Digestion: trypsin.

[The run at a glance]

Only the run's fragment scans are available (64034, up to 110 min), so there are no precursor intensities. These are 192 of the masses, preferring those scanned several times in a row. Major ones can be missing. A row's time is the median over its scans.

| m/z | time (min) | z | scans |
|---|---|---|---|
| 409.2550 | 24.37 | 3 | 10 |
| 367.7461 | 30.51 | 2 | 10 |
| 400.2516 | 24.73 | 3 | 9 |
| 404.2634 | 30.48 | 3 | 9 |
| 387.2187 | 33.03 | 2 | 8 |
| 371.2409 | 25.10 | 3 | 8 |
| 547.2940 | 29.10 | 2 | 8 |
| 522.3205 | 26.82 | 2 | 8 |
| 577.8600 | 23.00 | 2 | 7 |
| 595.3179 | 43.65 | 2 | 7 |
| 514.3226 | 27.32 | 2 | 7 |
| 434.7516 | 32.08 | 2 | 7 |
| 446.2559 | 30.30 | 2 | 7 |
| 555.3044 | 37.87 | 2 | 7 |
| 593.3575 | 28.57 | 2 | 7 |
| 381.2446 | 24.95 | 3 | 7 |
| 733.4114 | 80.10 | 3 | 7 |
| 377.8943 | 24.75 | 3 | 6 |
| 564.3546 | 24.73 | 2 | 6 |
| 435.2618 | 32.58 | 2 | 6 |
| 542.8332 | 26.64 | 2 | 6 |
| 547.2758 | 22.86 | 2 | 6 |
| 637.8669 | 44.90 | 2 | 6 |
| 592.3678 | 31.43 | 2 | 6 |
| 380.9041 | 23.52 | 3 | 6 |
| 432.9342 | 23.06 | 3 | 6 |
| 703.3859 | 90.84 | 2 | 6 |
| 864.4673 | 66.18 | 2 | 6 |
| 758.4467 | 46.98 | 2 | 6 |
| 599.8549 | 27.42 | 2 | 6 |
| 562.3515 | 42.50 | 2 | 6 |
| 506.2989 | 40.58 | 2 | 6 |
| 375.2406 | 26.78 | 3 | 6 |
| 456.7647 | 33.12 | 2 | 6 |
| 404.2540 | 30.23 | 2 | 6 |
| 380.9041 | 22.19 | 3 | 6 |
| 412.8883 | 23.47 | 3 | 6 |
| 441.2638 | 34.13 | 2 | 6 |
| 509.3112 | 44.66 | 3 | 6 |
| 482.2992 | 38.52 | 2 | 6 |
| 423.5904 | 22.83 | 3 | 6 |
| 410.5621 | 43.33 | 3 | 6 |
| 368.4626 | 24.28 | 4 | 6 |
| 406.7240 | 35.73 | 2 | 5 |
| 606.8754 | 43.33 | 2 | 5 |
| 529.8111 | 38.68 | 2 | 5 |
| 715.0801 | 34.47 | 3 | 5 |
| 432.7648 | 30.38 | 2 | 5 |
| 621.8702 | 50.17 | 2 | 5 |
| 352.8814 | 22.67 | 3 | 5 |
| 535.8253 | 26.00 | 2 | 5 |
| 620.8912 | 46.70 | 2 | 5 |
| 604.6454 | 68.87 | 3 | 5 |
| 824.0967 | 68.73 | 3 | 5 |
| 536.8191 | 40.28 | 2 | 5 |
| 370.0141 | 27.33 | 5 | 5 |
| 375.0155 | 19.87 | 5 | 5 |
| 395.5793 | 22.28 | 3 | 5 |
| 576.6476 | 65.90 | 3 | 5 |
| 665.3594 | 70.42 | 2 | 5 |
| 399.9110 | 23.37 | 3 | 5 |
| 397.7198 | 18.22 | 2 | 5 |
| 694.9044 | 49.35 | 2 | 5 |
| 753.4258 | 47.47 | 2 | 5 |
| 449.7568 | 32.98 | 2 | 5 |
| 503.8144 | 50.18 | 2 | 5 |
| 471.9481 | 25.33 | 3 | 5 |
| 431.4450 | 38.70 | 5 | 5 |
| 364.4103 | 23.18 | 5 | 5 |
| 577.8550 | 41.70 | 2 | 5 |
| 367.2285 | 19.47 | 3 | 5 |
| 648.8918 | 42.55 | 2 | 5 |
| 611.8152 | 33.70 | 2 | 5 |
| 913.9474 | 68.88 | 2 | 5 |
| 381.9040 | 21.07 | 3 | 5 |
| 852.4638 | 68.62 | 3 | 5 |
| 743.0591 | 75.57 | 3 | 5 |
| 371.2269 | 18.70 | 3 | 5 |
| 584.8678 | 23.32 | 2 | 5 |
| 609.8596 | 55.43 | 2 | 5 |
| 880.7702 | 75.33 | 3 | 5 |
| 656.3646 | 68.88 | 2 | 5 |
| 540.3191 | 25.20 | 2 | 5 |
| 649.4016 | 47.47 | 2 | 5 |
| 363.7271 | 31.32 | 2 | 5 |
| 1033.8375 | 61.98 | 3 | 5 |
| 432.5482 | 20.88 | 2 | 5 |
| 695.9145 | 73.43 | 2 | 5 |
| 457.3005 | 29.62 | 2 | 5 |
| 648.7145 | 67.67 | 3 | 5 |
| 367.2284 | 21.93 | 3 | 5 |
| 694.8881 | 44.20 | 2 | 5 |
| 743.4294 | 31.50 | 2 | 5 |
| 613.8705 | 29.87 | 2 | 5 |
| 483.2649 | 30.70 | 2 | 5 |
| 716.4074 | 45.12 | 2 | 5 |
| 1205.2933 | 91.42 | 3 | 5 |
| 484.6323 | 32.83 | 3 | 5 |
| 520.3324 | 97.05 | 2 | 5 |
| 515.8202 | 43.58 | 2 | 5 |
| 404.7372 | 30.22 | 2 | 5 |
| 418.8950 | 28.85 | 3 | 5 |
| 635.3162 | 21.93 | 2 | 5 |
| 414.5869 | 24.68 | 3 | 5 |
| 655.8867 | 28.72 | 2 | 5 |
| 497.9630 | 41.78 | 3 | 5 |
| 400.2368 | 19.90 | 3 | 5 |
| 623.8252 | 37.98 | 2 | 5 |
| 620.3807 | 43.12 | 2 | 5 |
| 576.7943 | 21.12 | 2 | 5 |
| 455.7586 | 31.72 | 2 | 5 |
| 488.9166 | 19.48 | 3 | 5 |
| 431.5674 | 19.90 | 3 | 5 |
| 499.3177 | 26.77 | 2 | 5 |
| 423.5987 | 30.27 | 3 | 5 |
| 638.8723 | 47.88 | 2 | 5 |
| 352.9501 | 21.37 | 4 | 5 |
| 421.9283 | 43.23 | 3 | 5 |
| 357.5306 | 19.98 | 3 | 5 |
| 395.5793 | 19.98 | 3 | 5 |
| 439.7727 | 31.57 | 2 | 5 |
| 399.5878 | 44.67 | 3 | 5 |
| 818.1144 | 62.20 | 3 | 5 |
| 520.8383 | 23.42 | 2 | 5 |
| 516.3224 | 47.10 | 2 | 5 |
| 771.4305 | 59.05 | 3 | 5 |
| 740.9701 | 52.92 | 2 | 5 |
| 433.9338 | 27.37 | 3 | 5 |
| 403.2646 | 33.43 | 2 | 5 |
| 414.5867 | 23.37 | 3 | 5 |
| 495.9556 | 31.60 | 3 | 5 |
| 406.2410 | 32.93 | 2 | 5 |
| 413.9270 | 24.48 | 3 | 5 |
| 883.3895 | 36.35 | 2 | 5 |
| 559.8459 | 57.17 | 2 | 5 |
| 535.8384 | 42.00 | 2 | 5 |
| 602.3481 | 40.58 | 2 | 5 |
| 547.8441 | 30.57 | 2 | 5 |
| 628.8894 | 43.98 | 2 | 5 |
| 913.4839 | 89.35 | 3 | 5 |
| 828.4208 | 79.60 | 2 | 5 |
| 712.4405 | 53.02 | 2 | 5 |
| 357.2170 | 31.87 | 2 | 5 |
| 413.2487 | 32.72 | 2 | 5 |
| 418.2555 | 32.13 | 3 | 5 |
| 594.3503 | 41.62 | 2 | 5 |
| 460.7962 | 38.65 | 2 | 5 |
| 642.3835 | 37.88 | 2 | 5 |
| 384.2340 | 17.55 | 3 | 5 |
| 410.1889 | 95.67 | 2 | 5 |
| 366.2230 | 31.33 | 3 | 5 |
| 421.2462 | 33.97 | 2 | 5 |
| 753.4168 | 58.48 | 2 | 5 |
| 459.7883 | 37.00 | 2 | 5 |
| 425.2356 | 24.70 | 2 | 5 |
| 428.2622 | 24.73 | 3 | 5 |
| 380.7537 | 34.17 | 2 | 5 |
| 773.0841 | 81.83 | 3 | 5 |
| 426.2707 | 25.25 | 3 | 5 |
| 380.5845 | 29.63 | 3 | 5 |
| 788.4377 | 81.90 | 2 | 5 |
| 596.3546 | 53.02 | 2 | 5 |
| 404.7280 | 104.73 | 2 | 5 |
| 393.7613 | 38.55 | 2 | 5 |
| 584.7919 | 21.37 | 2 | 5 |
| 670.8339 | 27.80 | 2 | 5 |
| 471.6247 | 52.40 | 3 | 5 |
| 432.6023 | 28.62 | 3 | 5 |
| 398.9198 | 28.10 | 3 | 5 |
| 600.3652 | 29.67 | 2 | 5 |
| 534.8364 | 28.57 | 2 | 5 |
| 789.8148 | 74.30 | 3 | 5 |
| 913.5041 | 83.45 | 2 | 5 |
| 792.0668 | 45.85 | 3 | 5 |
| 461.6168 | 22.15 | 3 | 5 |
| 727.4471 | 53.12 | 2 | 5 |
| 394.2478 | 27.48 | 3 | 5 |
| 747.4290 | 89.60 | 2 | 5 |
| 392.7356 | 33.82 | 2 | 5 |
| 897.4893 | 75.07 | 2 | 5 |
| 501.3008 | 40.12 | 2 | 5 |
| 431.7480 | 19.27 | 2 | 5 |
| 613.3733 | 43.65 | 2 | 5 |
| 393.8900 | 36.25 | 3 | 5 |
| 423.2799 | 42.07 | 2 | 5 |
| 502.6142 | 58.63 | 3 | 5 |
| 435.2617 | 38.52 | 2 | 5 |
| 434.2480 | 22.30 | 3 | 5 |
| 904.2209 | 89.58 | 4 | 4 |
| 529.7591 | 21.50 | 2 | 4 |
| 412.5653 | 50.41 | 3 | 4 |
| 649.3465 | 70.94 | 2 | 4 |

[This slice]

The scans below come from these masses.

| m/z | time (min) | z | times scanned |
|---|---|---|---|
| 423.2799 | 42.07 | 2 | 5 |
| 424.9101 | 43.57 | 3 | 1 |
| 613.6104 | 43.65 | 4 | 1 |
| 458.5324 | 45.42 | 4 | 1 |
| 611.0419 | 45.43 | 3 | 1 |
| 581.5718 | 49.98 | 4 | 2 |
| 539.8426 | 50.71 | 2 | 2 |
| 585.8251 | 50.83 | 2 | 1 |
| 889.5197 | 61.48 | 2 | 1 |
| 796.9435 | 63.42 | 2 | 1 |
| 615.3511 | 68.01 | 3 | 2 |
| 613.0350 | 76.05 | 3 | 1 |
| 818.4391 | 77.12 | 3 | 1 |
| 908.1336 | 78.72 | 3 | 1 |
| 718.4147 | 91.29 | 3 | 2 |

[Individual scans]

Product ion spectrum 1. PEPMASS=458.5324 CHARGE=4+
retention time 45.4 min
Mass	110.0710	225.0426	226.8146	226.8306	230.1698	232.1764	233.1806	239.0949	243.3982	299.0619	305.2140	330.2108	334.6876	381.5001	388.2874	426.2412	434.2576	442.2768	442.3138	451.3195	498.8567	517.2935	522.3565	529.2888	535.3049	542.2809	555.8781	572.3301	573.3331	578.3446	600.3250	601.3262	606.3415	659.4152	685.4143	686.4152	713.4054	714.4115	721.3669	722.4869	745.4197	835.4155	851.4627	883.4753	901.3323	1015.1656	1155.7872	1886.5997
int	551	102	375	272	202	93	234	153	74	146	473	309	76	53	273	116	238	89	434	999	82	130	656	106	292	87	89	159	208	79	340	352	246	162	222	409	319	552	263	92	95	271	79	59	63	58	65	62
Explained peaks:
451.3195 y1
442.3138 y2^2+
498.8567 y3^2+
555.8781 y4^2+
434.2576 b1
535.3049 b2
606.3415 b3
721.3669 b4
835.4155 b5
517.2935 b2-H2O
578.3446 a3
305.2140 cleaved tag
Candidate peptides:
#1 [TMTpro]-ETADNLK[TMTpro]K[TMTpro]	99%

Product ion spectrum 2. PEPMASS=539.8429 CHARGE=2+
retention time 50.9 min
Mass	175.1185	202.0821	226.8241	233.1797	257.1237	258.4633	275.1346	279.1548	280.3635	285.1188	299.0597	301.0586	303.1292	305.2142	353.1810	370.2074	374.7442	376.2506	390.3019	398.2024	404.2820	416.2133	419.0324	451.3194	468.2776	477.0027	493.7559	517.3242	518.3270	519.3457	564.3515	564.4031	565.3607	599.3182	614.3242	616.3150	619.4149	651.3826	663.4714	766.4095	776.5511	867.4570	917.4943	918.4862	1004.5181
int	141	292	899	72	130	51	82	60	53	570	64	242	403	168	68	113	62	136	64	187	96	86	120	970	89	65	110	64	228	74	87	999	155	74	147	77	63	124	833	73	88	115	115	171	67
Explained peaks:
451.3194 y1
564.4031 y2
663.4714 y3
776.5511 y4
202.0821 b2
303.1292 b3
416.2133 b4
285.1188 b3-H2O
398.2024 b4-H2O
275.1346 a3
305.2142 cleaved tag
Candidate peptides:
#1 SNTIVLK[TMTpro]	98%

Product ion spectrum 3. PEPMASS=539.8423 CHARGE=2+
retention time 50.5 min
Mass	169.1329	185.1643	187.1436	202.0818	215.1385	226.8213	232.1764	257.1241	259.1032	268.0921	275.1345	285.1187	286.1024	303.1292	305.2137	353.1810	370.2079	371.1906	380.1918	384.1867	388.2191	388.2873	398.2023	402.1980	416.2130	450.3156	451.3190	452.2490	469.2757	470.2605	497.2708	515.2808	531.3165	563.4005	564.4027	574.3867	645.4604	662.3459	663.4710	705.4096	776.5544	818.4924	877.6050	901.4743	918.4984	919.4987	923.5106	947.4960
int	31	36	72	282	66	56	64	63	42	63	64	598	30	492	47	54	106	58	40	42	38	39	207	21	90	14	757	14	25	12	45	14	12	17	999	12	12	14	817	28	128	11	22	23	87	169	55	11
The same precursor as scan 2 and at about the same time. Recurring here: scan 2's b2, b3, b4, y1, y2, y3 and y4.
Explained peaks:
451.3190 y1
564.4027 y2
663.4710 y3
776.5544 y4
877.6050 y5
202.0818 b2
303.1292 b3
416.2130 b4
515.2808 b5
645.4604 y3-H2O
285.1187 b3-H2O
286.1024 b3-NH3
398.2023 b4-H2O
497.2708 b5-H2O
275.1345 a3
388.2191 a4
187.1436 int. TI-CO
215.1385 int. TI
305.2137 cleaved tag
Candidate peptides:
#1 SNTIVLK[TMTpro]	99%

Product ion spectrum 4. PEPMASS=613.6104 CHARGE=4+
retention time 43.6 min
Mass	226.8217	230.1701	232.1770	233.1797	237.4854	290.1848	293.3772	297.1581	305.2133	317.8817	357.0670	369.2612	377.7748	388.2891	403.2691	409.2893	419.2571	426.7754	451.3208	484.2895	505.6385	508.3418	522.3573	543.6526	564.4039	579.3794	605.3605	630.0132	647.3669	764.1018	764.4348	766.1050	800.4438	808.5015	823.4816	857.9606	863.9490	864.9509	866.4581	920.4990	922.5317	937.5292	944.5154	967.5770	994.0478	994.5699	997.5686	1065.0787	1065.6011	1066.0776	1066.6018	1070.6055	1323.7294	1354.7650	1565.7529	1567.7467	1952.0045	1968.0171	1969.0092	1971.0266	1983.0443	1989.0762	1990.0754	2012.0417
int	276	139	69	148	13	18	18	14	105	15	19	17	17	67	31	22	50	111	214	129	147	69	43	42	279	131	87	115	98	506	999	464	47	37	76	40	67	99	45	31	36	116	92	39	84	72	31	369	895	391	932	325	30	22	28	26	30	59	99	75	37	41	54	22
Explained peaks:
451.3208 y1
564.4039 y2
823.4816 y5
937.5292 y6
800.4438 y9^2+
857.9606 y10^2+
369.2612 b1^2+
426.7754 b2^2+
967.5770 b3
484.2895 b3^2+
505.6385 b5^3+
543.6526 b6^3+
944.5154 b9^2+
630.0132 b9^3+
920.4990 y6-NH3
305.2133 cleaved tag
Candidate peptides:
#1 [TMTpro]-K[TMTpro]DDK[TMTpro]DNSGDLK[TMTpro]	99%

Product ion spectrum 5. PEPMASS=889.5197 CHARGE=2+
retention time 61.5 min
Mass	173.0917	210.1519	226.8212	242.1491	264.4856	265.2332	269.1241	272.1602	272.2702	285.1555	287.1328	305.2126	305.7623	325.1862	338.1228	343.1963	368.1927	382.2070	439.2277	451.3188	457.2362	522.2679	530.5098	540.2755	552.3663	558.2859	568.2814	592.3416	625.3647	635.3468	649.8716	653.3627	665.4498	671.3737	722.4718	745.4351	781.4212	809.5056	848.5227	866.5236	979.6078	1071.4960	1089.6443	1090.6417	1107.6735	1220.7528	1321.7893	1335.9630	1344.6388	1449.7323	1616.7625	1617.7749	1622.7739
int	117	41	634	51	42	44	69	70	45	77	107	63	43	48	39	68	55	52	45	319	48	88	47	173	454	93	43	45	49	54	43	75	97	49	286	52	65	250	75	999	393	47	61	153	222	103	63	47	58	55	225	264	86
Explained peaks:
451.3188 y1
552.3663 y2
665.4498 y3
722.4718 y4
809.5056 y5
866.5236 y6
979.6078 y7
1107.6735 y8
1220.7528 y9
1321.7893 y10
173.0917 b2
272.1602 b3
457.2362 b5
558.2859 b6
671.3737 b7
1090.6417 y8-NH3
745.4351 y12-NH3^2+
439.2277 b5-H2O
540.2755 b6-H2O
653.3627 b7-H2O
781.4212 b8-H2O
242.1491 int. IQ
269.1241 int. GQT-H2O
285.1555 int. VGQ
287.1328 int. GQT
325.1862 int. QTI-H2O
343.1963 int. QTI
305.2126 cleaved tag
Candidate peptides:
#1 TAVGQTIQIGSGITK[TMTpro]	99%

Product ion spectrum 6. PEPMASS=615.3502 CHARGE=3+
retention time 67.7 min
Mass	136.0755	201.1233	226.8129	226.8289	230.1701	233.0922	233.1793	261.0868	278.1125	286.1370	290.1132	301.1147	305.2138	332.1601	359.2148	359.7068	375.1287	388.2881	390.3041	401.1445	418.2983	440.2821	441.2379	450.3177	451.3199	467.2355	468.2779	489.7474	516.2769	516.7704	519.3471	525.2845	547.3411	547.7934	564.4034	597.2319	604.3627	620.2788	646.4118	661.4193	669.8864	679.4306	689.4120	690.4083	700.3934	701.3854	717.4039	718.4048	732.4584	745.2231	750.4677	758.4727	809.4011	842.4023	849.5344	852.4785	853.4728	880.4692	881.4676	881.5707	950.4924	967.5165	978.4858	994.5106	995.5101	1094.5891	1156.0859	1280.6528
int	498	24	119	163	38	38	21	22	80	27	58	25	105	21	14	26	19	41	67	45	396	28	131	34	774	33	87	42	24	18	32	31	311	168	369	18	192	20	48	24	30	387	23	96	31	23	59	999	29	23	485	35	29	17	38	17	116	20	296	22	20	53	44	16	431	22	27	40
Explained peaks:
451.3199 y1
564.4034 y2
679.4306 y3
750.4677 y4
849.5344 y5
418.2983 b1
547.3411 b2
604.3627 b3
718.4048 b4
881.4676 b5
995.5101 b6
1094.5891 b7
1280.6528 b9
661.4193 y3-H2O
732.4584 y4-H2O
700.3934 b4-H2O
701.3854 b4-NH3
978.4858 b6-NH3
390.3041 a1
519.3471 a2
690.4083 a4
853.4728 a5
967.5165 a6
278.1125 int. NY
286.1370 int. VAD
301.1147 int. EGN
136.0755 Y immonium
305.2138 cleaved tag
Candidate peptides:
#1 [TMTpro]-LEGNYNVADIK[TMTpro]	99%

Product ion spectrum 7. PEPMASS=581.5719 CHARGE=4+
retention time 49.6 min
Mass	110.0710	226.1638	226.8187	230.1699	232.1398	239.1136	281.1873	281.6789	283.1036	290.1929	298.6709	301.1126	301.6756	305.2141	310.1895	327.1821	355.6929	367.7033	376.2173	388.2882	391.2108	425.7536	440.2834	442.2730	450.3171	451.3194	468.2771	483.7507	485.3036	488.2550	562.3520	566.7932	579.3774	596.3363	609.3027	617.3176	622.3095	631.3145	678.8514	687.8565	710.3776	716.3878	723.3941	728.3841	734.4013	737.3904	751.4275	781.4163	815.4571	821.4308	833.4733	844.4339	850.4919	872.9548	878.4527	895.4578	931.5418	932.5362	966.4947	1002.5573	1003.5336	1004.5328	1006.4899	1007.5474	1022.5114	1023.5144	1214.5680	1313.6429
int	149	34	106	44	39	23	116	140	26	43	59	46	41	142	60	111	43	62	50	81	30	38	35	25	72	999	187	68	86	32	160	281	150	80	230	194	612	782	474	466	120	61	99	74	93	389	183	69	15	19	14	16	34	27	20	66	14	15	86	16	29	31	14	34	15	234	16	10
Explained peaks:
451.3194 y1
226.1638 y1^2+
579.3774 y2
290.1929 y2^2+
751.4275 y4
376.2173 y4^2+
850.4919 y5
425.7536 y5^2+
468.2771 b1
596.3363 b2
710.3776 b4
781.4163 b5
895.4578 b6
966.4947 b7
1023.5144 b8
631.3145 b10^2+
687.8565 b11^2+
737.3904 b12^2+
844.4339 b14^2+
872.9548 b15^2+
562.3520 y2-NH3
281.6789 y2-NH3^2+
310.1895 y3-NH3^2+
734.4013 y4-NH3
367.7033 y4-NH3^2+
833.4733 y5-NH3
932.5362 y6-NH3
1006.4899 b8-NH3
622.3095 b10-H2O^2+
678.8514 b11-H2O^2+
728.3841 b12-H2O^2+
440.2834 a1
239.1136 int. HT
301.1126 int. N[Deamidated]GQ
110.0710 H immonium
305.2141 cleaved tag
Candidate peptides:
#1 [TMTpro]-YQGGANAGHTLVVN[Deamidated]GQK[TMTpro]	90%

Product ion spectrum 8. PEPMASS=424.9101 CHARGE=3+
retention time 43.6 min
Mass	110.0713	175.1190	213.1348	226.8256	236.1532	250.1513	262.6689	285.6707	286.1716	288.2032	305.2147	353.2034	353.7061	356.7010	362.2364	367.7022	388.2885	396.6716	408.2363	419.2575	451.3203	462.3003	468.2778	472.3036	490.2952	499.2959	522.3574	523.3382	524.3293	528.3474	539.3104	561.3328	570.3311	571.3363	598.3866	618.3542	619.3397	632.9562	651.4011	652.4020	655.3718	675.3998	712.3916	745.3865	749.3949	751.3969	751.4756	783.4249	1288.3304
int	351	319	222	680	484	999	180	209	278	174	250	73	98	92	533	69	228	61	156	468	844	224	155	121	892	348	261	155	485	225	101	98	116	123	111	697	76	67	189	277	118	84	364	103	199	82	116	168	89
Explained peaks:
175.1190 y1
288.2032 y2
213.1348 y3^2+
524.3293 y4
262.6689 y4^2+
655.3718 y5
712.3916 y6
356.7010 y6^2+
783.4249 y7
362.2364 b1
419.2575 b2
490.2952 b3
561.3328 b4
618.3542 b5
749.3949 b6
408.2363 y3-NH3
462.3003 a3
110.0713 H immonium
305.2147 cleaved tag
Candidate peptides:
#1 [TMTpro]-GGAAGMVHIR	99%

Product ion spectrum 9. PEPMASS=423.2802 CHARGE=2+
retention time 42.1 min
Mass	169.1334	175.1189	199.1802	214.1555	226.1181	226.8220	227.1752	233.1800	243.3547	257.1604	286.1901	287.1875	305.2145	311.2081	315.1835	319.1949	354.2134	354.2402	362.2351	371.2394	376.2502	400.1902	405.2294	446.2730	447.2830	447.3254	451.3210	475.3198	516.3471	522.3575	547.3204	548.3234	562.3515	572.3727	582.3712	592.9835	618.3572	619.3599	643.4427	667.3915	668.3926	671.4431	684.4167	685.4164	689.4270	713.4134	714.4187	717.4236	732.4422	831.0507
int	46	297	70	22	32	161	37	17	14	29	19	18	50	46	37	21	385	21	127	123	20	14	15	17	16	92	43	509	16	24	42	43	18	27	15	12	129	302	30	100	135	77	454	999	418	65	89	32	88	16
Explained peaks: -
Candidate peptides: unidentified

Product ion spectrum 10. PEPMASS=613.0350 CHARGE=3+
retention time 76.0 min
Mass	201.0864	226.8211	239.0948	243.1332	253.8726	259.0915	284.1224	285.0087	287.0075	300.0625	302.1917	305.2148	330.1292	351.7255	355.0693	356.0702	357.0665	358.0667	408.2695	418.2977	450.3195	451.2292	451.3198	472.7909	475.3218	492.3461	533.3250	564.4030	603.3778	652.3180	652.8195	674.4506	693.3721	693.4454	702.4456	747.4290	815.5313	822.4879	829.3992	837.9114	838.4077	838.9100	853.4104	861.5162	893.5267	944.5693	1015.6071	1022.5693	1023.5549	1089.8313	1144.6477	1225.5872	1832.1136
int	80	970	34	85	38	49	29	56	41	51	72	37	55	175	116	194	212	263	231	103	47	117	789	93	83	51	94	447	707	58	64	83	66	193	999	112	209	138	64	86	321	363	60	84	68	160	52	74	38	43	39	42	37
Explained peaks:
451.3198 y1
564.4030 y2
693.4454 y3
822.4879 y4
893.5267 y5
1022.5693 y6
418.2977 b1
475.3218 b2
603.3778 b3
702.4456 b4
815.5313 b5
944.5693 b6
1015.6071 b7
1144.6477 b8
674.4506 a4
201.0864 int. EA
243.1332 int. IE
259.0915 int. EE
330.1292 int. EAE
305.2148 cleaved tag
Candidate peptides:
#1 [TMTpro]-IGQVIEAEEIK[TMTpro]	99%

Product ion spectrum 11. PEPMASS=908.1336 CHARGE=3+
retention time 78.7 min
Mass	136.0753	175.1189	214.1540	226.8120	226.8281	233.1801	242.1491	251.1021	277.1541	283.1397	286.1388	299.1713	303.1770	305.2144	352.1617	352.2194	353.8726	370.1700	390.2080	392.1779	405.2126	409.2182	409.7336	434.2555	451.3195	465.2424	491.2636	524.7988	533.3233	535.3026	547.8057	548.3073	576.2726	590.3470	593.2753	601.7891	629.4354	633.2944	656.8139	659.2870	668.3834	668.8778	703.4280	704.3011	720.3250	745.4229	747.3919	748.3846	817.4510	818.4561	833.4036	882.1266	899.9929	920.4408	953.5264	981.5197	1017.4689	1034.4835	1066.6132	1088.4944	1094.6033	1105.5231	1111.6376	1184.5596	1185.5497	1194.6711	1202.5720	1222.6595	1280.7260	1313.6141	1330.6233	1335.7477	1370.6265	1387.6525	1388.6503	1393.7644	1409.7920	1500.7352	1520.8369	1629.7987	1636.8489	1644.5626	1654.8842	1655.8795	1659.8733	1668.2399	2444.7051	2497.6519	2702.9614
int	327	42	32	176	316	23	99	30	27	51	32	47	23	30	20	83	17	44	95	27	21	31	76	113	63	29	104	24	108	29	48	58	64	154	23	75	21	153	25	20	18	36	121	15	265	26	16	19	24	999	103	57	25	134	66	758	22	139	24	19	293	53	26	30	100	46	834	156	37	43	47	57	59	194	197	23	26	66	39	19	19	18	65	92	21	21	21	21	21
Explained peaks:
175.1189 y1
303.1770 y2
390.2080 y3
576.2726 y5
633.2944 y6
720.3250 y7
833.4036 y8
920.4408 y9
1034.4835 y10
1105.5231 y11
1202.5720 y12
601.7891 y12^2+
1330.6233 y13
1387.6525 y14
1500.7352 y15
434.2555 b1
533.3233 b2
590.3470 b3
703.4280 b4
818.4561 b5
981.5197 b6
1094.6033 b7
1222.6595 b8
1335.7477 b9
1520.8369 b11
1088.4944 y11-NH3
1184.5596 y12-H2O
1185.5497 y12-NH3
593.2753 y12-NH3^2+
1313.6141 y13-NH3
656.8139 y13-H2O^2+
1370.6265 y14-NH3
953.5264 a6
1066.6132 a7
1194.6711 a8
214.1540 int. LQ-CO
242.1491 int. LQ
277.1541 int. YL
283.1397 int. GQP
286.1388 int. GLD
299.1713 int. QLG
370.1700 int. PANS
392.1779 int. LDY
405.2126 int. YLQ
136.0753 Y immonium
305.2144 cleaved tag
1388.6503 y14 iso1
Candidate peptides:
#1 [TMTpro]-EVGLDYLQLGQPANSLSGGESQR	99%

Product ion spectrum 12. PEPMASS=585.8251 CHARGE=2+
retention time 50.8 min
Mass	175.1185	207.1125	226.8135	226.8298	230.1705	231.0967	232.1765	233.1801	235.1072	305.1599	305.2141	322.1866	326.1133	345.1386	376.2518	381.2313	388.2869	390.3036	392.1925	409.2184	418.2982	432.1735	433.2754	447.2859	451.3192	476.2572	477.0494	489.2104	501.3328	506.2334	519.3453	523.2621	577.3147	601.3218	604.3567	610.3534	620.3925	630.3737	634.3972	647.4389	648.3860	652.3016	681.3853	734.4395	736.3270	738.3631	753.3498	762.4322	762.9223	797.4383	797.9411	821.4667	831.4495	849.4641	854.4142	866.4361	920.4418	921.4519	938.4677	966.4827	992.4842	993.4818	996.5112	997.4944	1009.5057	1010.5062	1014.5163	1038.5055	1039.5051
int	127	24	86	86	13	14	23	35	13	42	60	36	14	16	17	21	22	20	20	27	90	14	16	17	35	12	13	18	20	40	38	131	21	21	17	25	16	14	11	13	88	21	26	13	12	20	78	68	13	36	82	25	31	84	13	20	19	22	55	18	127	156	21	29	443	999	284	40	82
Explained peaks:
175.1185 y1
322.1866 y2
409.2184 y3
523.2621 y4
652.3016 y5
753.3498 y6
418.2982 b1
519.3453 b2
648.3860 b3
762.4322 b4
849.4641 b5
305.1599 y2-NH3
392.1925 y3-NH3
506.2334 y4-NH3
736.3270 y6-NH3
501.3328 b2-H2O
630.3737 b3-H2O
831.4495 b5-H2O
390.3036 a1
620.3925 a3
734.4395 a4
821.4667 a5
577.3147 parent-NH3^2+
345.1386 int. TEN
432.1735 int. TENS
305.2141 cleaved tag
Candidate peptides:
#1 [TMTpro]-LTENSFR	99%

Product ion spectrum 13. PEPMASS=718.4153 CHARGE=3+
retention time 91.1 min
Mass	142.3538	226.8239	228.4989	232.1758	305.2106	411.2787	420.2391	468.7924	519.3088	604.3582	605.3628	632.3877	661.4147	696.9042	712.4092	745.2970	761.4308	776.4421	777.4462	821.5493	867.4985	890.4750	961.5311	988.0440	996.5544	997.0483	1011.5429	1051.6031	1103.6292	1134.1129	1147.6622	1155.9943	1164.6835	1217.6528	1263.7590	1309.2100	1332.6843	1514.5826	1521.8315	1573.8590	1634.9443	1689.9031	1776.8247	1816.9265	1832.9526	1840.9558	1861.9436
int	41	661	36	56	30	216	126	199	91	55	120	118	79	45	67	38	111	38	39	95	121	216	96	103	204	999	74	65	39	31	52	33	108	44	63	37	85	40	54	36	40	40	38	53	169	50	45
Explained peaks:
821.5493 y4
411.2787 y4^2+
468.7924 y5^2+
1051.6031 y6
1164.6835 y7
1263.7590 y8
696.9042 y9^2+
1521.8315 y10
867.4985 y12^2+
420.2391 b1
519.3088 b2
632.3877 b3
761.4308 b4
890.4750 b5
1217.6528 b8
1332.6843 b9
1147.6622 y7-NH3
712.4092 parent-H2O^3+
661.4147 int. DLK[TMTpro]
776.4421 int. DDLK[TMTpro]
305.2106 cleaved tag
Candidate peptides:
#1 [TMTpro]-DVLEEVIDDLK[TMTpro]TR	99%

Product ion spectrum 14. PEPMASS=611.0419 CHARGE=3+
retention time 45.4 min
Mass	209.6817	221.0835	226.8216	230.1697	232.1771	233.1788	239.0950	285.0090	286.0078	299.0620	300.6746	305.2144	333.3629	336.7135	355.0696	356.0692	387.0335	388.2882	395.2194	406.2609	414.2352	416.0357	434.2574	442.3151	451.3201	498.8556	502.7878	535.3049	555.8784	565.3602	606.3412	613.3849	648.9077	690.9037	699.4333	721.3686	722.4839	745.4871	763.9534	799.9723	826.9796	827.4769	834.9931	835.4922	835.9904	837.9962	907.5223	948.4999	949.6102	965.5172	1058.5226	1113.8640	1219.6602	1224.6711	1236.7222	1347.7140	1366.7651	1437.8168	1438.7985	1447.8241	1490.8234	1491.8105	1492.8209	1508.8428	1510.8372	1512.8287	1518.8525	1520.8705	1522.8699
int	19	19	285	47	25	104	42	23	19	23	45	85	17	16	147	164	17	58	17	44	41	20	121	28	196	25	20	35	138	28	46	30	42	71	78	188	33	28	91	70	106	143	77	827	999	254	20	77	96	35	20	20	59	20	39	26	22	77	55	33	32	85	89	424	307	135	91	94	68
The same neutral mass as scan 1, in a different charge state and at about the same time. The peaks in common include that scan's b1, b2, b3, b4, y1, y2^2+, y3^2+ and y4^2+.
Explained peaks:
451.3201 y1
442.3151 y2^2+
498.8556 y3^2+
555.8784 y4^2+
648.9077 y6^2+
699.4333 y7^2+
434.2574 b1
535.3049 b2
606.3412 b3
721.3686 b4
948.4999 b6
690.9037 b7^2+
406.2609 a1
305.2144 cleaved tag
Candidate peptides:
#1 [TMTpro]-ETADNLK[TMTpro]K[TMTpro]	99%

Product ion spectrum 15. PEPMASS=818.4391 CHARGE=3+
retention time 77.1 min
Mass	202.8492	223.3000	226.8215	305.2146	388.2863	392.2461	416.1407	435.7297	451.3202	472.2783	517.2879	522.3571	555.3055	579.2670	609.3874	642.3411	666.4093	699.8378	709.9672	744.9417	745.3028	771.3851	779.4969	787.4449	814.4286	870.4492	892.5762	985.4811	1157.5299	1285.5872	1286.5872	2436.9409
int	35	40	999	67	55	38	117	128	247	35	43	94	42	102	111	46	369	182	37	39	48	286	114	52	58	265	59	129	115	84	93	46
Explained peaks:
451.3202 y1
522.3571 y2
609.3874 y3
666.4093 y4
779.4969 y5
892.5762 y6
392.2461 b1
555.3055 b2
642.3411 b3
771.3851 b4
870.4492 b5
985.4811 b6
1157.5299 b8
1285.5872 b9
416.1407 int. DGDQ
305.2146 cleaved tag
1286.5872 b9 iso1
Candidate peptides:
#1 [TMTpro]-SYSEVDGDQLYLIGSAK[TMTpro]	99%

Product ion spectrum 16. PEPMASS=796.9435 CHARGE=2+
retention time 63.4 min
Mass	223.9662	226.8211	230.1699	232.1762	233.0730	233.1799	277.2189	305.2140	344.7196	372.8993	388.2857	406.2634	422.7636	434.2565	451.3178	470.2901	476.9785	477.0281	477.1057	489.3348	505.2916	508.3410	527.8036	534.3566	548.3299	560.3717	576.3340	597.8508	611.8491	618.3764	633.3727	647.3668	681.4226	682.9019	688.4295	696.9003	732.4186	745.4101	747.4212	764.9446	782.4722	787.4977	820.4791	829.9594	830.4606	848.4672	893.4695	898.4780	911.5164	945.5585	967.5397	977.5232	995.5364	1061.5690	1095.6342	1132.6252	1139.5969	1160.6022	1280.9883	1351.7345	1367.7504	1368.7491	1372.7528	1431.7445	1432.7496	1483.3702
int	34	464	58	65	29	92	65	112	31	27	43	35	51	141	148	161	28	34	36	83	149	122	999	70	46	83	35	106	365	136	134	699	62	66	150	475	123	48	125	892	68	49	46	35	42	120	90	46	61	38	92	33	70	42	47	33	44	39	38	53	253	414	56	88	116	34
Explained peaks:
451.3178 y1
434.2565 b1
505.2916 b2
618.3764 b3
747.4212 b4
848.4672 b5
995.5364 b6
534.3566 y2-CH4SO
681.4226 y3-CH4SO
782.4722 y4-CH4SO
911.5164 y5-CH4SO
1095.6342 y7-CH4SO
830.4606 b5-H2O
977.5232 b6-H2O
406.2634 a1
967.5397 a6
764.9446 parent-CH4SO^2+
305.2140 cleaved tag
Candidate peptides:
#1 [TMTpro]-EALETFM[Oxidation]K[TMTpro]	90%

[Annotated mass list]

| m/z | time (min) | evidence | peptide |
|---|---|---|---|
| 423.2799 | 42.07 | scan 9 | unknown |
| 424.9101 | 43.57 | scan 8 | [TMTpro]-GGAAGMVHIR |
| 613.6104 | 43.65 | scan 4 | [TMTpro]-K[TMTpro]DDK[TMTpro]DNSGDLK[TMTpro] |
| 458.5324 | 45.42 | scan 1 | [TMTpro]-ETADNLK[TMTpro]K[TMTpro] |
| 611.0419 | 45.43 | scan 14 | [TMTpro]-ETADNLK[TMTpro]K[TMTpro] |
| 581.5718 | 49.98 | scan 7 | [TMTpro]-YQGGANAGHTLVVN[Deamidated]GQK[TMTpro] |
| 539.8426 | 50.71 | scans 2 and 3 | SNTIVLK[TMTpro] |
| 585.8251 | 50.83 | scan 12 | [TMTpro]-LTENSFR |
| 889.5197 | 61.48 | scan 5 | TAVGQTIQIGSGITK[TMTpro] |
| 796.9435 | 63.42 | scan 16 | [TMTpro]-EALETFM[Oxidation]K[TMTpro] |
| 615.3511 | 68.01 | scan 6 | [TMTpro]-LEGNYNVADIK[TMTpro] |
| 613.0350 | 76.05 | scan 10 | [TMTpro]-IGQVIEAEEIK[TMTpro] |
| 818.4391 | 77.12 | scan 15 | [TMTpro]-SYSEVDGDQLYLIGSAK[TMTpro] |
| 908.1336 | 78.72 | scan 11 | [TMTpro]-EVGLDYLQLGQPANSLSGGESQR |
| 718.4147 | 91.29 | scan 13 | [TMTpro]-DVLEEVIDDLK[TMTpro]TR |